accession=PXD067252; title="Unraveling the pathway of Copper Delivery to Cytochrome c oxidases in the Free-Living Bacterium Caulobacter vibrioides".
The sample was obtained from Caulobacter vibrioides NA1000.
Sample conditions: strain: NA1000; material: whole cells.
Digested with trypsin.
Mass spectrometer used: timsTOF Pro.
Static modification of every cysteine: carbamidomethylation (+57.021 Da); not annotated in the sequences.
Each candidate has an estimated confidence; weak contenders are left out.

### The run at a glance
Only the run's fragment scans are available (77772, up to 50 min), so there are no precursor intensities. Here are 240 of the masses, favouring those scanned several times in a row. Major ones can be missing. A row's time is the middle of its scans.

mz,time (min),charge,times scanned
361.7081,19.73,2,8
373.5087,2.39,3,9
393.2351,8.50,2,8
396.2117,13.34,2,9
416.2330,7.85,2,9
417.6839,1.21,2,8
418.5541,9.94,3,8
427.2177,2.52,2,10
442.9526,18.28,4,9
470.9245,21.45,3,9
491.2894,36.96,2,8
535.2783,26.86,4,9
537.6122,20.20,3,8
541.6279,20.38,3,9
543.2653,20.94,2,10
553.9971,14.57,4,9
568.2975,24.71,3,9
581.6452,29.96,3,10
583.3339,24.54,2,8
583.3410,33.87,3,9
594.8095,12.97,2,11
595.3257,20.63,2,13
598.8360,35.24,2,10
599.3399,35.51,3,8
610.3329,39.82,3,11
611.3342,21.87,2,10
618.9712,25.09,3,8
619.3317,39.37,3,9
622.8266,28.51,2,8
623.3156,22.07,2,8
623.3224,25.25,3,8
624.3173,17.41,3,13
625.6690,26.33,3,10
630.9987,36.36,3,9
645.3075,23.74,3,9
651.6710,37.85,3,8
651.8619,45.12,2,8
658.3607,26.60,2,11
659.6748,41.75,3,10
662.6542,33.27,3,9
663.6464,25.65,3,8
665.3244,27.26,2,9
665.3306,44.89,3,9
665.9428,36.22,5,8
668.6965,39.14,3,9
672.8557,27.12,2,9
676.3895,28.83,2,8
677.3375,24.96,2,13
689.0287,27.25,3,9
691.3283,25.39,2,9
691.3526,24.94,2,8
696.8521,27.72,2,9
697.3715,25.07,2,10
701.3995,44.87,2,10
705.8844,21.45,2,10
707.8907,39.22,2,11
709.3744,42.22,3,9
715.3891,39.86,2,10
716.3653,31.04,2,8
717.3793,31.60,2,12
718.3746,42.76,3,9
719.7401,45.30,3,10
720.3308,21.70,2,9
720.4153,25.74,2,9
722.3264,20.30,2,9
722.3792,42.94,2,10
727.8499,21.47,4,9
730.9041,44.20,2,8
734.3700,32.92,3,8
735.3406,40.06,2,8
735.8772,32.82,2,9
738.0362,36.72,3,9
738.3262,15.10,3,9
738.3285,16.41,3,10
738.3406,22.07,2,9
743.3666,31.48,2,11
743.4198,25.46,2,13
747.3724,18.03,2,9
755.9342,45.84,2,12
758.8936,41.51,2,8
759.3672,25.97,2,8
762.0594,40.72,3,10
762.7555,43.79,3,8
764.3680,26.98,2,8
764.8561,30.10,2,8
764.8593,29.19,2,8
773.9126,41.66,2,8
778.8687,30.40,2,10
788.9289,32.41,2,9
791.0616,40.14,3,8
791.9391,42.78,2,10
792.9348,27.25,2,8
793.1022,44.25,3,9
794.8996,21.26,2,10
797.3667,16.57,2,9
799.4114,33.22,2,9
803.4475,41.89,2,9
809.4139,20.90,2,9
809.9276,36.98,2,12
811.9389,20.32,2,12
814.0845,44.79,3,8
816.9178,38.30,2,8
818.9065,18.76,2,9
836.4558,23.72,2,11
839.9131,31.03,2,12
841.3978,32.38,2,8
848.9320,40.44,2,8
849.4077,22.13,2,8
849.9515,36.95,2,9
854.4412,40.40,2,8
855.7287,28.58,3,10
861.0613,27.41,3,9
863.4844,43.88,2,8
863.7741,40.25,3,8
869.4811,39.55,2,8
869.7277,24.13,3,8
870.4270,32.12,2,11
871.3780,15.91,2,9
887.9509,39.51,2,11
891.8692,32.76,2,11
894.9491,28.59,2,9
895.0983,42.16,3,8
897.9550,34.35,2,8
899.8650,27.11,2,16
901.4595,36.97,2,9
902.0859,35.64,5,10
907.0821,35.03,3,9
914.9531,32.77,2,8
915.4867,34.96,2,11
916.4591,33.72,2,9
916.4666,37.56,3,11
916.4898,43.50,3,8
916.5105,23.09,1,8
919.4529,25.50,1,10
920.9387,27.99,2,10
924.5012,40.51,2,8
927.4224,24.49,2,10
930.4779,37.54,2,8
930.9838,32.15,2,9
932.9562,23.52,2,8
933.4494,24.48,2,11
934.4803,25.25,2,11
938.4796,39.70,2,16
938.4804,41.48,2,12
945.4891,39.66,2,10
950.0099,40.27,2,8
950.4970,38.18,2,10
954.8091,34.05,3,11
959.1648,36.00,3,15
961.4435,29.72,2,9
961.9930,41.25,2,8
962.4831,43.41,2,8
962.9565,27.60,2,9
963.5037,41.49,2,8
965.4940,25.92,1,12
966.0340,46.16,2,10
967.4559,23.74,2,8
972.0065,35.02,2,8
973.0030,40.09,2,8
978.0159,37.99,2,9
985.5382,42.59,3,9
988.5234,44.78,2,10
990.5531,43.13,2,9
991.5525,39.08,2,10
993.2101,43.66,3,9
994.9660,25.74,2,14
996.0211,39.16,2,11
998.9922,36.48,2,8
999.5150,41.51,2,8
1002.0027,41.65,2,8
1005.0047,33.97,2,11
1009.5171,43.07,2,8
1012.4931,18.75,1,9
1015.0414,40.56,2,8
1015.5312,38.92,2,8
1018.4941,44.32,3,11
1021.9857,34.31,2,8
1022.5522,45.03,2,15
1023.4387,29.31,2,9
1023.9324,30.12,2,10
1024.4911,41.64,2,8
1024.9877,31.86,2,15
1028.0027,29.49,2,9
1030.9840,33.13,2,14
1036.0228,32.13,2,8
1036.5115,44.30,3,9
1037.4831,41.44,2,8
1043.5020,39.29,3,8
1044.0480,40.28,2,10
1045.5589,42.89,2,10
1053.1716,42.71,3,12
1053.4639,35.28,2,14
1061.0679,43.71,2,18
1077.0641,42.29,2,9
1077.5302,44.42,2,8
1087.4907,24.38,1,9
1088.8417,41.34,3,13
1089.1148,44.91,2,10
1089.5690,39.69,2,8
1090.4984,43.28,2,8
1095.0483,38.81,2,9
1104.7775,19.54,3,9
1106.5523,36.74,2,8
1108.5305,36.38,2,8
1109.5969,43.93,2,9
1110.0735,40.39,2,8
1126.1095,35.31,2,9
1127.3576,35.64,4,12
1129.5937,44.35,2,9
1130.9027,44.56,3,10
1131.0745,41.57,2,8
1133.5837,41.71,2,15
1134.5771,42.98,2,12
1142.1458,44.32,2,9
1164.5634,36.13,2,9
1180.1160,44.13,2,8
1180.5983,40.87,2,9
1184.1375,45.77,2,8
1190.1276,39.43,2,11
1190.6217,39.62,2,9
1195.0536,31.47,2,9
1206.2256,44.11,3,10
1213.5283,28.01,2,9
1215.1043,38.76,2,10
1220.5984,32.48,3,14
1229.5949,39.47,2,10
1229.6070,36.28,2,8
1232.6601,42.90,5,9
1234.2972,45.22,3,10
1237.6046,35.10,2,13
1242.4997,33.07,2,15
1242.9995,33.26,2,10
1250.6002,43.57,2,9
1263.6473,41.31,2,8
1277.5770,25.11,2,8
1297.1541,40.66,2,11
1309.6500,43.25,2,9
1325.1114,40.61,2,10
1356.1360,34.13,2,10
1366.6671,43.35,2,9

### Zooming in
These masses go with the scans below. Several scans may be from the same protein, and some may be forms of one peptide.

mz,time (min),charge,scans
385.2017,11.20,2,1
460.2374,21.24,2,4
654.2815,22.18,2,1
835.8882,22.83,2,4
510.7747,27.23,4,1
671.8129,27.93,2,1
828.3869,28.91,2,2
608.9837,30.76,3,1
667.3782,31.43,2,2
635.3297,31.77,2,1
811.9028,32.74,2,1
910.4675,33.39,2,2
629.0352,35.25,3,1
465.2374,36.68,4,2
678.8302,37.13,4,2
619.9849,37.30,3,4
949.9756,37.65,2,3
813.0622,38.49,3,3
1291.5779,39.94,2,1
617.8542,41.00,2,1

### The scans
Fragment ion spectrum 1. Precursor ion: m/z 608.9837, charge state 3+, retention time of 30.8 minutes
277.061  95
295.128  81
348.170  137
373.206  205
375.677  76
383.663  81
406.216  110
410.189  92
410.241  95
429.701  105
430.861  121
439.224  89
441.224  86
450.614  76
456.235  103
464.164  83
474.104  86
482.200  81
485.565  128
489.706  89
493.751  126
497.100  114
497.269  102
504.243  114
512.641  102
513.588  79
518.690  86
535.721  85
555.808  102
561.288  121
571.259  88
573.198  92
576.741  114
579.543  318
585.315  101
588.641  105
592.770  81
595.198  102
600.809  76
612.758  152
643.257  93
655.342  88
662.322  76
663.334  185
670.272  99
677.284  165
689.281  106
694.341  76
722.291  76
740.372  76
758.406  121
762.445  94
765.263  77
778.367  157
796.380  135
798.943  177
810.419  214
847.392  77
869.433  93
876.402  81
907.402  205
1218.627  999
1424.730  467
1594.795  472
Best candidate: TEGIVTDVVTHPDGSVAK, probability 0.60; alternatively something else, probability 0.40
Ion assignments: y9²⁺ (456.235) | y7-H2O (655.342) | y13²⁺ (663.334) | y8 (810.419) | y14 (1424.730)

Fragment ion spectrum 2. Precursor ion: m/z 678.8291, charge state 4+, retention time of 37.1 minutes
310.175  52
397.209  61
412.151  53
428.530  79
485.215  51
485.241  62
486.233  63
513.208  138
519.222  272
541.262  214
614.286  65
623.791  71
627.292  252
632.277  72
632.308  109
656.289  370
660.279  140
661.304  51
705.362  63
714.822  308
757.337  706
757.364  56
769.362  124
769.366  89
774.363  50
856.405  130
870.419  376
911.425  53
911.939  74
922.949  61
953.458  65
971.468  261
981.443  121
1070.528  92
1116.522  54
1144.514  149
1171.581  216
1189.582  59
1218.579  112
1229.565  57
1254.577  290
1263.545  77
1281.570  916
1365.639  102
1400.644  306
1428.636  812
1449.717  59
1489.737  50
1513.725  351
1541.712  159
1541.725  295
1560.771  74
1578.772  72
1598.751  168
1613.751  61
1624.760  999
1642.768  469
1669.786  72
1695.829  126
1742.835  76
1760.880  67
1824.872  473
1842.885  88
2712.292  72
Best candidate: M(+15.99)KQDIHPDYHFITVTLTDGSSYK, probability 0.98
Ion assignments: y2 (310.175) | y3 (397.209) | y9²⁺ (486.233) | internal HPDY (513.208) | b4 (519.222) | y5 (541.262) | b10-H2O²⁺ (632.277) | b5 (632.308) | y6 (656.289) | internal PDYHF (660.279) | b11²⁺ (714.822) | y7 (757.337) | b6 (769.366) | y8 (870.419) | y9-H2O (953.458) | y9 (971.468) | b8 (981.443) | y10 (1070.528) | b9 (1144.514) | y11 (1171.581) | b10 (1281.570) | a11 (1400.644) | b11 (1428.636) | a12 (1513.725) | b12 (1541.725) | b13-CH4SO (1578.772) | b13-H2O (1624.760) | b13 (1642.768) | b15-H2O (1824.872) | b15 (1842.885) | prec (2712.292)

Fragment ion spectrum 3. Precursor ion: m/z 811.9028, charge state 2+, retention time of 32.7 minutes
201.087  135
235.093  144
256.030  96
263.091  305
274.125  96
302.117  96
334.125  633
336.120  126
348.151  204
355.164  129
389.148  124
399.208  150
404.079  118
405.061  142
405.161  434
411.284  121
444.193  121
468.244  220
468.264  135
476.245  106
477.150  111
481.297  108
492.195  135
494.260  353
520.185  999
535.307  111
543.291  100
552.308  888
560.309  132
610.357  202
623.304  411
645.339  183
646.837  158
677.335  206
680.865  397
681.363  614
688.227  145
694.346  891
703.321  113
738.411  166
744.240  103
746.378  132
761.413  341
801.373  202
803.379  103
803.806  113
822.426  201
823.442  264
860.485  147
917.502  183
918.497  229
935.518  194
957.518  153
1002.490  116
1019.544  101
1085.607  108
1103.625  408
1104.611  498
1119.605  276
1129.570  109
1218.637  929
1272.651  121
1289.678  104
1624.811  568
Best candidate: MMAADPALKAEFEAK, probability 0.99
Ion assignments: internal AE (201.087) | a2 (235.093) | b2 (263.091) | b3 (334.125) | internal AADP (355.164) | internal MAAD (389.148) | b4 (405.161) | y8²⁺ (468.264) | y4-H2O (476.245) | a5 (492.195) | y4 (494.260) | b5 (520.185) | y10²⁺ (552.308) | internal PALKAE (610.357) | y5 (623.304) | y12²⁺ (645.339) | y13²⁺ (680.865) | y13²⁺ M+1 (681.363) | y6 (694.346) | b13²⁺ (703.321) | y14²⁺ (746.378) | b8 (801.373) | prec-NH3²⁺ (803.379) | y7 (822.426) | y8-H2O (917.502) | y8-NH3 (918.497) | y8 (935.518) | y10-H2O (1085.607) | y10 (1103.625) | y11 (1218.637) | y12-NH3 (1272.651) | y12 (1289.678)

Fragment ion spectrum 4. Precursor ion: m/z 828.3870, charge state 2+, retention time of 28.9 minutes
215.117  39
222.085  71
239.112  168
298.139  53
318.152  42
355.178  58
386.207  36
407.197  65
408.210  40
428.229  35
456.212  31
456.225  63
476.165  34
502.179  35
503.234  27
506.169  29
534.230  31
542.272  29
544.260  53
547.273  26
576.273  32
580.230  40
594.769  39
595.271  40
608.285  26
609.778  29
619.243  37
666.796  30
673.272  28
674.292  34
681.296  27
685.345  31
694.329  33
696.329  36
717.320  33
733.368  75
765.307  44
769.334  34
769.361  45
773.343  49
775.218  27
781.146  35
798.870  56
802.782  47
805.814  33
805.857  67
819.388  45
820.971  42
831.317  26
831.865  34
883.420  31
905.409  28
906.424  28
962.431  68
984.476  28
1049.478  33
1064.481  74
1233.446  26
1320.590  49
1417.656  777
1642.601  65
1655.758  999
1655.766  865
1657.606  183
Best candidate: THPAWTGGN(+0.98)AQLMDR, probability 0.50; alternatively THPAWTGGNAQ(+0.98)LMDR, probability 0.10; alternatively something else, probability 0.40
These differ only in where the modification sits.
Ion assignments, taking the likeliest candidate: b2 (239.112) | b3-H2O (318.152) | b4 (407.197) | b12-NH3²⁺ (609.778) | b6 (694.329) | y6 (733.368) | y14-NH3²⁺ (769.334) | y8 (905.409) | y9 (962.431) | y12 (1320.590) | y13 (1417.656) | prec (1655.758)

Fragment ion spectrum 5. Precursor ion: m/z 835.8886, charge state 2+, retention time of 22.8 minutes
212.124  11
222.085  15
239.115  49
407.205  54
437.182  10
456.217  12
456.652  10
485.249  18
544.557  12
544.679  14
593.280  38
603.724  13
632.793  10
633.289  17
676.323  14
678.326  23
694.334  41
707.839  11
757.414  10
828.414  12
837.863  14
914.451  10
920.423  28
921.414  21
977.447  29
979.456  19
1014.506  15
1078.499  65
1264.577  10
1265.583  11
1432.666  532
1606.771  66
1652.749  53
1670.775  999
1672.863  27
Best candidate: THPAWTGGNAQLM(+15.99)DR, probability 0.99
Ion assignments: b2 (239.115) | b4 (407.205) | y3 (437.182) | b5 (593.280) | y11²⁺ (632.793) | b6-H2O (676.323) | y5 (678.326) | b6 (694.334) | y13-H2O²⁺ (707.839) | y8 (920.423) | y9 (977.447) | y10-CH4SO (1014.506) | y10 (1078.499) | y11 (1264.577) | y11 M+1 (1265.583) | y13 (1432.666) | prec (1670.775)

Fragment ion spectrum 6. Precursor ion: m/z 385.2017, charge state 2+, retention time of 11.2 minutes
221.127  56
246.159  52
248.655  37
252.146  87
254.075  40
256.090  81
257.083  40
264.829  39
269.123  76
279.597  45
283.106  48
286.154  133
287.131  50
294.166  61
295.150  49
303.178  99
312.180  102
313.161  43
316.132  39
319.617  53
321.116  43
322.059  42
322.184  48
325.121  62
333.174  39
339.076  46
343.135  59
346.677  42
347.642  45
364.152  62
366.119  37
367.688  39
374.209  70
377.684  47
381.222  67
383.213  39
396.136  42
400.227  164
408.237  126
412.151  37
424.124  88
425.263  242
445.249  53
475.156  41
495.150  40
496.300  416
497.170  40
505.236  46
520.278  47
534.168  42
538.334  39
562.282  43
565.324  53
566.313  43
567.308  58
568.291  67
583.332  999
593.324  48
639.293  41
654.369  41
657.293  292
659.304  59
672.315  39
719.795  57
Best candidate: DASAIHR, probability 0.99
Ion assignments: y4²⁺ (248.655) | b3-H2O (256.090) | y2-H2O (294.166) | y2-NH3 (295.150) | y2 (312.180) | y3-NH3 (408.237) | y3 (425.263) | y4 (496.300) | y5-H2O (565.324) | y5-NH3 (566.313) | y5 (583.332) | y6 (654.369)

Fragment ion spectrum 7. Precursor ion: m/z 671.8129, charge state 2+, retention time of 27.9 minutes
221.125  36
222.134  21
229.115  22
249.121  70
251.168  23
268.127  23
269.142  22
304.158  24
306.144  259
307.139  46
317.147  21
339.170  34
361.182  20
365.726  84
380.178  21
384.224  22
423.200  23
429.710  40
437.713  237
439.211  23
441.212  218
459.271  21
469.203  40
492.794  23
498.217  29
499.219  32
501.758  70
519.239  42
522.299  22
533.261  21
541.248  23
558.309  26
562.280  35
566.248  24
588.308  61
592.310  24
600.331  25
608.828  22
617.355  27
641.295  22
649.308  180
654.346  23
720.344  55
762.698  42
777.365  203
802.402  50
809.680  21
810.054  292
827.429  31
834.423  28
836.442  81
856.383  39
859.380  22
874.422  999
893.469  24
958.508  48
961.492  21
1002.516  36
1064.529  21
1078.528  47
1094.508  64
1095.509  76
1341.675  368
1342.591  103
Best candidate: TFGYPGASQMQR, probability 0.99
Ion assignments: a2 (221.125) | b2 (249.121) | b3 (306.144) | y7-H2O²⁺ (380.178) | y8²⁺ (437.713) | a4 (441.212) | b4 (469.203) | y9²⁺ (519.239) | y4 (562.280) | y5 (649.308) | y6 (720.344) | y7 (777.365) | y8 (874.422) | y10 (1094.508) | y10 M+1 (1095.509)

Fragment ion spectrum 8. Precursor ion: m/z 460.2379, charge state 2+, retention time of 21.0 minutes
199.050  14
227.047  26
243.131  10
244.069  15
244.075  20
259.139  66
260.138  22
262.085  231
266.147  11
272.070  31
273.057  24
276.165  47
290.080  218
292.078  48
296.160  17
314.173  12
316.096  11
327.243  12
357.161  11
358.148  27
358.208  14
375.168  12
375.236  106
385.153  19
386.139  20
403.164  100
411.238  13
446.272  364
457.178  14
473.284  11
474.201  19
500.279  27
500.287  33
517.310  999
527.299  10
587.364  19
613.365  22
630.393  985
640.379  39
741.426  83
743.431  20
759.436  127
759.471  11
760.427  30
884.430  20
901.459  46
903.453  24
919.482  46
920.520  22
Best candidate: CEIAAVTR, probability 0.99
Ion assignments: y2-NH3 (259.139) | a2 (262.085) | b2-H2O (272.070) | y2 (276.165) | b2 (290.080) | internal EIA-H2O (296.160) | internal EIA (314.173) | y3-NH3 (358.208) | a3 (375.168) | y3 (375.236) | b3-H2O (385.153) | b3 (403.164) | y4 (446.272) | b4 (474.201) | y5-NH3 (500.279) | y5 (517.310) | y6-NH3 (613.365) | y6 (630.393) | y7-H2O (741.426) | y7 (759.436)

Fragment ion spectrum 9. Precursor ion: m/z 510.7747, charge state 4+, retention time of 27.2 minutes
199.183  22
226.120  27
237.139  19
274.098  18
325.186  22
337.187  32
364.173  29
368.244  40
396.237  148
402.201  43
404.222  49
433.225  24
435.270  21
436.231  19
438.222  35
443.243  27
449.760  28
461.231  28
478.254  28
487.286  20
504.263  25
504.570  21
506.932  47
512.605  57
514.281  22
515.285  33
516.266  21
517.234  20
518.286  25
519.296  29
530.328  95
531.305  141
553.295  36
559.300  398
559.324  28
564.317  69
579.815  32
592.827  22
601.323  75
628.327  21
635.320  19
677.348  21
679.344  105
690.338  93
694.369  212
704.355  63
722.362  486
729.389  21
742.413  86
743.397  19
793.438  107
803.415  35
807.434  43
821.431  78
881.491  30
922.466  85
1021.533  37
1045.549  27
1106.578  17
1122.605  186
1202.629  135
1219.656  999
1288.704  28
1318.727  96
Best candidate: RPAAYYVPSHRPDIIER, probability 0.99
Ion assignments: b2-NH3 (237.139) | a4 (368.244) | b4 (396.237) | y7²⁺ (449.760) | internal PSHR (478.254) | b13³⁺ (504.263) | y8²⁺ (518.286) | y4 (530.328) | a5 (531.305) | y9-NH3²⁺ (553.295) | b5 (559.300) | y10-H2O²⁺ (601.323) | y5-NH3 (628.327) | internal PSHRPD (690.338) | a6 (694.369) | b6-H2O (704.355) | b6 (722.362) | y6 (742.413) | a7 (793.438) | b7-H2O (803.415) | b7 (821.431) | y7-NH3 (881.491) | y9 (1122.605) | y10-NH3 (1202.629) | y10 (1219.656) | y11 (1318.727)

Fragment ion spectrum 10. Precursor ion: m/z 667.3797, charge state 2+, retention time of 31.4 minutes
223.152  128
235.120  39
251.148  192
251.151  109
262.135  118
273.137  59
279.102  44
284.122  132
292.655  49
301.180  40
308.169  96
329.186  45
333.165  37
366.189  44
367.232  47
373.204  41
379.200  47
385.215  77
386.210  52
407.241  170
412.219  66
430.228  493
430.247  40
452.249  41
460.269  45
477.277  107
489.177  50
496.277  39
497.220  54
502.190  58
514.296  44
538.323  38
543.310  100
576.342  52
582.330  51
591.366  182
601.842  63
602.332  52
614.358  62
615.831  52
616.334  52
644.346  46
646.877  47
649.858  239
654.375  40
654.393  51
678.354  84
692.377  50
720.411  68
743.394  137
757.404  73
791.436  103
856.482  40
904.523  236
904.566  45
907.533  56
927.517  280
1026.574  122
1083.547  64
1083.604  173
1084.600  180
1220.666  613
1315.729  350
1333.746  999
Best candidate: LHGVALEALPADK, probability 0.99
Ion assignments: a2 (223.152) | b2 (251.151) | y2 (262.135) | internal PAD (284.122) | b3 (308.169) | b4 (407.241) | y4-H2O (412.219) | y4 (430.228) | b5-H2O (460.269) | y5 (543.310) | b6 (591.366) | y12-NH3²⁺ (602.332) | y6 (614.358) | b7 (720.411) | y7 (743.394) | b8 (791.436) | y8 (856.482) | b9 (904.523) | y9 (927.517) | y10 (1026.574) | y11 (1083.604) | y11 M+1 (1084.600) | y12 (1220.666) | prec (1333.746)

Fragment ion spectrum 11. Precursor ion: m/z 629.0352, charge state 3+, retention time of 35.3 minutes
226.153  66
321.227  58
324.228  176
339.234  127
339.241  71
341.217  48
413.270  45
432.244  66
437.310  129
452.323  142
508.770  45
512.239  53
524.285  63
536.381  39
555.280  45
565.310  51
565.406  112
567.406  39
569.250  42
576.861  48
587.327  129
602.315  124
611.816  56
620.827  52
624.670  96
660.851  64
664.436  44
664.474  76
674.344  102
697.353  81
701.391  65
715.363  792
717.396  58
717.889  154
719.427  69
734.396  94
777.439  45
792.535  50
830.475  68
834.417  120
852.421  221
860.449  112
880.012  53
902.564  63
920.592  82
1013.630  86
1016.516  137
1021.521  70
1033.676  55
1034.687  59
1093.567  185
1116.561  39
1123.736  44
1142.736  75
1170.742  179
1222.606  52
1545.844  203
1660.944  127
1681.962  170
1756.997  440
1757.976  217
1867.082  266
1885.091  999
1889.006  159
Best candidate: KPLLLVQAGIHPGEIDGK, probability 0.99
Ion assignments: b2 (226.153) | b3-H2O (321.227) | b6-NH3²⁺ (324.228) | b3 (339.241) | internal LVQ (341.217) | y4 (432.244) | internal PLLL (437.310) | b4 (452.323) | internal PGEID (512.239) | internal PLLLV (536.381) | b5 (565.406) | b11-H2O²⁺ (576.861) | y12-H2O²⁺ (602.315) | y13²⁺ (660.851) | internal PLLLVQ (664.436) | b6 (664.474) | y7-H2O (697.353) | y7 (715.363) | y14²⁺ (717.396) | b7 (792.535) | y16²⁺ (830.475) | y8-H2O (834.417) | y8 (852.421) | b9 (920.592) | b10 (1033.676) | b10 M+1 (1034.687) | y11 (1093.567) | a11 (1142.736) | b11 (1170.742) | b16 (1681.962) | y17 (1756.997) | prec (1885.091)

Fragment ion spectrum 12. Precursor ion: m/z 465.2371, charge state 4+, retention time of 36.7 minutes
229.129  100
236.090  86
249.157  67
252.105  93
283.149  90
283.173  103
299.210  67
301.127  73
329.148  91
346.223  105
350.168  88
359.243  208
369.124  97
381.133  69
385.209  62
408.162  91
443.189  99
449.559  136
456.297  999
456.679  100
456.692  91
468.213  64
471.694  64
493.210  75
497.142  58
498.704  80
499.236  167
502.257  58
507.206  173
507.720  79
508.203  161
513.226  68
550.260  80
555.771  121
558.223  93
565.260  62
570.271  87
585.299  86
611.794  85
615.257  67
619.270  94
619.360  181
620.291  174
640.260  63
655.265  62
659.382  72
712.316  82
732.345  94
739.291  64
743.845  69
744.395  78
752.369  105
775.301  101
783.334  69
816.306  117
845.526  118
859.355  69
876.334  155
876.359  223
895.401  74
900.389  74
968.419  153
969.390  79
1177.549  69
Best candidate: TPFYDDHHLLYPIAR, probability 0.90
Ion assignments: y2-NH3 (229.129) | y3 (359.243) | y4 (456.297) | b11³⁺ (468.213) | b8²⁺ (507.206) | y5 (619.360) | b10²⁺ (620.291) | b6 (739.291) | internal PFYDDH (775.301) | y7 (845.526) | b7 (876.359)

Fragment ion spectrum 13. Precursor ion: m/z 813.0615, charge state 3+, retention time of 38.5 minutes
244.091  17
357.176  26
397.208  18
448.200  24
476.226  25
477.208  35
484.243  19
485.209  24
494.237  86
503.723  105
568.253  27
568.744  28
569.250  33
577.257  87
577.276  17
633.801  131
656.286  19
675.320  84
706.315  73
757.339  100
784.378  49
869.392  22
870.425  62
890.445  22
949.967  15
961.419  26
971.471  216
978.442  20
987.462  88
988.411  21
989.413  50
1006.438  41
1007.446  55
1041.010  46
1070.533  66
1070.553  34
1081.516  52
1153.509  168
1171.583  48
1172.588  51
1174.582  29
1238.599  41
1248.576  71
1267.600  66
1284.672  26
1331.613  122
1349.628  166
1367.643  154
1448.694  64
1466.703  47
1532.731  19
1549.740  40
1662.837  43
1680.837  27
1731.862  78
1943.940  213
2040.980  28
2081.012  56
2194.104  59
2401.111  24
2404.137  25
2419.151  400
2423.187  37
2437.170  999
Against scan 2, the neutral mass is about 275.12 Da lighter. Shared peaks include that scan's y3, y6, y7, y8, y9, y10 and y11. Shifted by that mass: scan 2's b4 to 244.091 (b2 here), b5 to 357.176 (b3 here), b6 to 494.237 (b4 here), b8 to 706.315 (b6 here), b9 to 869.392 (b7 here).
Best candidate: QDIHPDYHFITVTLTDGSSYK, probability 0.99
Ion assignments: b2 (244.091) | b3 (357.176) | y3 (397.208) | internal YHF (448.200) | b4-H2O (476.226) | b4-NH3 (477.208) | y4 (484.243) | b4 (494.237) | b8²⁺ (503.723) | b9-H2O²⁺ (568.253) | b9-NH3²⁺ (568.744) | b9-NH3²⁺ M+1 (569.250) | b9²⁺ (577.257) | b10²⁺ (633.801) | y6 (656.286) | b11-H2O²⁺ (675.320) | b6 (706.315) | y7 (757.339) | b13²⁺ (784.378) | b7 (869.392) | y8 (870.425) | y9 (971.471) | a8 (978.442) | b8-H2O (988.411) | b8-NH3 (989.413) | b8 (1006.438) | y18²⁺ (1041.010) | y10 (1070.533) | b9 (1153.509) | y11 (1171.583) | y11 M+1 (1172.588) | b10-H2O (1248.576) | y12 (1284.672) | b11-H2O (1349.628) | b11 (1367.643) | b12-H2O (1448.694) | b12 (1466.703) | b13-H2O (1549.740) | b14-H2O (1662.837) | b14 (1680.837) | y15 (1731.862) | y17 (1943.940) | b18 (2040.980) | y18 (2081.012) | y19 (2194.104) | prec (2437.170)

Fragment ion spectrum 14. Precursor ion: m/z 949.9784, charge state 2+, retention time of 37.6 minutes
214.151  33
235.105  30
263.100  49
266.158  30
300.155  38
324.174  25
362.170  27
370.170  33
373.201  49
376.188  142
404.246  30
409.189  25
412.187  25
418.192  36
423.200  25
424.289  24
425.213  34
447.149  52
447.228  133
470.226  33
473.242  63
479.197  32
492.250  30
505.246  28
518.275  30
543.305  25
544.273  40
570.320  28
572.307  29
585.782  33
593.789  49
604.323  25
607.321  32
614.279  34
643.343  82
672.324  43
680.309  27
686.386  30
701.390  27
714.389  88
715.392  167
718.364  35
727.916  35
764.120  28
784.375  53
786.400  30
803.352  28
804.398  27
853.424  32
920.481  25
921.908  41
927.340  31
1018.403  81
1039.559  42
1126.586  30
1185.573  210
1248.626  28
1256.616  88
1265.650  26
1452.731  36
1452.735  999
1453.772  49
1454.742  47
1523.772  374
Best candidate: DFIAPVAPSNAPDLSEGAK, probability 0.85; alternatively something else, probability 0.15
Ion assignments: a2 (235.105) | b2 (263.100) | internal APSN (370.170) | b3 (376.188) | b4 (447.228) | y5-H2O (473.242) | y10-H2O²⁺ (492.250) | b5 (544.273) | y6 (604.323) | b6 (643.343) | a7 (686.386) | b7 (714.389) | y15-NH3²⁺ (718.364) | y12 (1185.573) | y13 (1256.616) | y15 (1452.731) | y16 (1523.772)

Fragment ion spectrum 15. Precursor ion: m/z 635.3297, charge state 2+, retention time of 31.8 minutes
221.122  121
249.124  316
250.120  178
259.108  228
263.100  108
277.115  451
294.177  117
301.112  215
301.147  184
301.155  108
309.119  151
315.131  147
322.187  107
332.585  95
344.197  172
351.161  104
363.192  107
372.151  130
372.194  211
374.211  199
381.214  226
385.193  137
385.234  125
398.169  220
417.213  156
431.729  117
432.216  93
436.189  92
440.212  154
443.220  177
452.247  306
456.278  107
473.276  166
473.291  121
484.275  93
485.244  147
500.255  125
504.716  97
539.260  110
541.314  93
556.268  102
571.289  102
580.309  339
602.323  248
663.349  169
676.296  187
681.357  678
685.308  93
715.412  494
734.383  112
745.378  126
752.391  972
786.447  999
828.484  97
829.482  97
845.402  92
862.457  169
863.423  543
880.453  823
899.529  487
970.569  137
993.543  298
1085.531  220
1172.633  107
Best candidate: EFIQATQASFK, probability 0.99
Ion assignments: a2 (249.124) | b2-H2O (259.108) | b2 (277.115) | y2 (294.177) | b3-H2O (372.194) | y3 (381.214) | y8-H2O²⁺ (431.729) | y8-NH3²⁺ (432.216) | y4 (452.247) | b4-H2O (500.255) | b5-H2O (571.289) | y5 (580.309) | y6-H2O (663.349) | y6 (681.357) | y7-H2O (734.383) | y7 (752.391) | y8-H2O (862.457) | y8-NH3 (863.423) | y8 (880.453) | y9 (993.543)
Probable second peptide in the scan: GDQALALEVAQR (2+), giving b3 (301.112) | b4 (372.151) | y3 (374.211) | y5 (602.323) | y6 (715.412) | y7 (786.447) | y8 (899.529) | y9 (970.569)

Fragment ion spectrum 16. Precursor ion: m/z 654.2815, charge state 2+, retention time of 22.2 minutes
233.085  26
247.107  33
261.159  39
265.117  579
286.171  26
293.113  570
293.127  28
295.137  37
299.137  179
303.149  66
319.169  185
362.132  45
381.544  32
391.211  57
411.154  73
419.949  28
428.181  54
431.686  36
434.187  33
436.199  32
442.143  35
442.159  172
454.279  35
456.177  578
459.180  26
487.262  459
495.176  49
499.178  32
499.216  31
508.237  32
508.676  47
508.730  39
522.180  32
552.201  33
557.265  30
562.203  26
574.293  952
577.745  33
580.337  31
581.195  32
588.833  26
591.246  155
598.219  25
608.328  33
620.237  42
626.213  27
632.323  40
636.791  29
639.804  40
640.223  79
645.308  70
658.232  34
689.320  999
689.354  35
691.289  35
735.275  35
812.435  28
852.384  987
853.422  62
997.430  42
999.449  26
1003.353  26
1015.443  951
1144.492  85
Best candidate: YEYYDSPASGR, probability 0.99
Ion assignments: a2 (265.117) | b2 (293.113) | y3 (319.169) | a3 (428.181) | internal YYD (442.159) | b3 (456.177) | y5 (487.262) | y9-H2O²⁺ (499.216) | y6-NH3 (557.265) | y6 (574.293) | y7 (689.320) | y8 (852.384) | y9-H2O (997.430) | y9 (1015.443) | y10 (1144.492)

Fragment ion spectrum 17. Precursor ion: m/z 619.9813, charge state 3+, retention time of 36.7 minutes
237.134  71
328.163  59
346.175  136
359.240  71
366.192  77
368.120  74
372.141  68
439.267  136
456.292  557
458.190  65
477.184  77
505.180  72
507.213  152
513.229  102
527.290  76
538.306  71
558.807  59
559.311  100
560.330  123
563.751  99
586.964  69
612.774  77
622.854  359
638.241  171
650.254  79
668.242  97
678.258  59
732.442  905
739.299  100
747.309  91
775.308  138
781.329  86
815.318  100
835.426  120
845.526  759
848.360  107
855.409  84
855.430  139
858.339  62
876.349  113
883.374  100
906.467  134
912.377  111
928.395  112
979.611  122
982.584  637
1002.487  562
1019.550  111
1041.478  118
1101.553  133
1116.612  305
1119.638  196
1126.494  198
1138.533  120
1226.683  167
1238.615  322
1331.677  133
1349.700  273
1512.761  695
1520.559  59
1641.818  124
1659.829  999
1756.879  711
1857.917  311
The same neutral mass as scan 12, in a different charge state and at about the same time. Shared peaks include scan 12's b6, b7, b8²⁺, y3, y4 and y7.
Best candidate: TPFYDDHHLLYPIAR, probability 0.99
Ion assignments: b3-H2O (328.163) | b3 (346.175) | y3 (359.240) | internal DDH (368.120) | y4-NH3 (439.267) | y4 (456.292) | internal DDHH (505.180) | b8²⁺ (507.213) | y9²⁺ (560.330) | b9²⁺ (563.751) | y6 (732.442) | b6 (739.299) | internal PFYDDH (775.308) | y7 (845.526) | a7 (848.360) | b7-H2O (858.339) | b7 (876.349) | y8 (982.584) | y9 (1119.638) | b9 (1126.494) | y11-H2O (1331.677) | y11 (1349.700) | y12 (1512.761) | y13-H2O (1641.818) | y13 (1659.829) | y14 (1756.879)

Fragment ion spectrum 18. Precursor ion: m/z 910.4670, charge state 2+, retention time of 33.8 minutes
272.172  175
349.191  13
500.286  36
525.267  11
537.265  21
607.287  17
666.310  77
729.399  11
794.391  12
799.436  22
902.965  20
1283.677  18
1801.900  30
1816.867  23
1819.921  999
Best candidate: STYGKEGANLALDIDPR, probability 0.90
Ion assignments: y2 (272.172) | internal YGK (349.191) | y4 (500.286) | b5 (537.265) | b6 (666.310) | y7 (799.436) | y12 (1283.677) | prec (1819.921)

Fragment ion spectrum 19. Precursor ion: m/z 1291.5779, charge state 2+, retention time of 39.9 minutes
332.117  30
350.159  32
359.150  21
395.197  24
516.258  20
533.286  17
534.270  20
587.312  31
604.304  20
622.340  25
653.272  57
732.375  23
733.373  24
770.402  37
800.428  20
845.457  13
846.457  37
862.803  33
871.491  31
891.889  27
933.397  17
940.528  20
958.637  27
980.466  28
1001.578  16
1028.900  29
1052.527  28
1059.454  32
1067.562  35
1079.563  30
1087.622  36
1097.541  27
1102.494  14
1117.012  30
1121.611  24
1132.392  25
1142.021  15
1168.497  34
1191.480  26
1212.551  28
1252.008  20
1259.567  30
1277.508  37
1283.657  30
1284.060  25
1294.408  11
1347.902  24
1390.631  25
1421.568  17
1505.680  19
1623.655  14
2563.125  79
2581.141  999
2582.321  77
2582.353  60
Best candidate: unidentified

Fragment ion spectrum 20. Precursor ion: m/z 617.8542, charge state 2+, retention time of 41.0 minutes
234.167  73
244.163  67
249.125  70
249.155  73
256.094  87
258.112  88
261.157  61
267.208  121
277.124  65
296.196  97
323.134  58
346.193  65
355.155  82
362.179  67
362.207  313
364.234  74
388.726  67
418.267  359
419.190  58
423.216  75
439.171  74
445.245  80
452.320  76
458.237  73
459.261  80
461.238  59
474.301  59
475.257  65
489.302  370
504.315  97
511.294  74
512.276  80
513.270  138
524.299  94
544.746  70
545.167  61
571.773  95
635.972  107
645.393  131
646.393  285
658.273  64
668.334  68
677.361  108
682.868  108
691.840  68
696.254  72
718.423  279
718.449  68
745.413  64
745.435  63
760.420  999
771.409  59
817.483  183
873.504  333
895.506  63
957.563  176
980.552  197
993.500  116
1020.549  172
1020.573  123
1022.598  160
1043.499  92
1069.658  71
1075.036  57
Best candidate: TLFIDGVAGLTK, probability 0.99
Ion assignments: b3 (362.207) | y4 (418.267) | y5 (489.302) | y7 (645.393) | y8 (760.420) | y9 (873.504) | y10 (1020.573)

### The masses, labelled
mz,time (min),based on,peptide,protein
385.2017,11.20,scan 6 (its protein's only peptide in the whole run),DASAIHR,Uncharacterized protein (A0A0H3C362) (rests on one peptide)
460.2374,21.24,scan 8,CEIAAVTR,Fructokinase (A0A0H3CE85)
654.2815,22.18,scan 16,YEYYDSPASGR,"Peptidase, M14 family (A0A0H3C5L8)"
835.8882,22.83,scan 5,THPAWTGGNAQLM(+15.99)DR,rpmE
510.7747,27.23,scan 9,RPAAYYVPSHRPDIIER,"Peptidase, M14 family (A0A0H3C5L8)"
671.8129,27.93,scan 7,TFGYPGASQMQR,iolR
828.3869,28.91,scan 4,THPAWTGGN(+0.98)AQLMDR (only a guess),"rpmE, if the peptide is right"
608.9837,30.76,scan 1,TEGIVTDVVTHPDGSVAK (uncertain),"Tryptophan halogenase superfamily protein (A0A0H3C756), if the peptide is right"
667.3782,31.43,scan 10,LHGVALEALPADK,"Peptidase, M14 family (A0A0H3C5L8)"
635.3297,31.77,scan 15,EFIQATQASFK,Tryptophan halogenase superfamily protein (A0A0H3C756)
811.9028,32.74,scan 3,MMAADPALKAEFEAK,"Peptidase, M14 family (A0A0H3C5L8)"
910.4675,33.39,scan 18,STYGKEGANLALDIDPR,rpmE
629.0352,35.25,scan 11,KPLLLVQAGIHPGEIDGK,"Peptidase, M14 family (A0A0H3C5L8)"
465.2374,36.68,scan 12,TPFYDDHHLLYPIAR,"Peptidase, M14 family (A0A0H3C5L8)"
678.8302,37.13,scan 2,M(+15.99)KQDIHPDYHFITVTLTDGSSYK,rpmE
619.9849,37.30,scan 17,TPFYDDHHLLYPIAR,"Peptidase, M14 family (A0A0H3C5L8)"
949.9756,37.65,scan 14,DFIAPVAPSNAPDLSEGAK,FlaG superfamily protein (A0A0H3C860)
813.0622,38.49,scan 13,QDIHPDYHFITVTLTDGSSYK,rpmE
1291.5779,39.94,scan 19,not assigned,-
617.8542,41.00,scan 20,TLFIDGVAGLTK,iolR

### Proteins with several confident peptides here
- Scans 2, 5, 13 and 18: 4 peptides of Large ribosomal subunit protein bL31 (rpmE, B8H4M5). These scans cover residues 1-23 and 26-57 of its 76 residues. Scan 4 may belong here too.
- Scans 3, 9, 10, 11, 12, 16 and 17: 6 peptides of Peptidase, M14 family (CCNA_00313, A0A0H3C5L8). These scans cover residues 118-135, 389-399, 428-444, 447-459, 555-569 and 591-605 of its 609 residues.
- Scans 7 and 20: 2 peptides of Transcriptional regulator IolR (iolR, A0A0H3C954). These scans cover residues 71-82 and 181-192 of its 291 residues.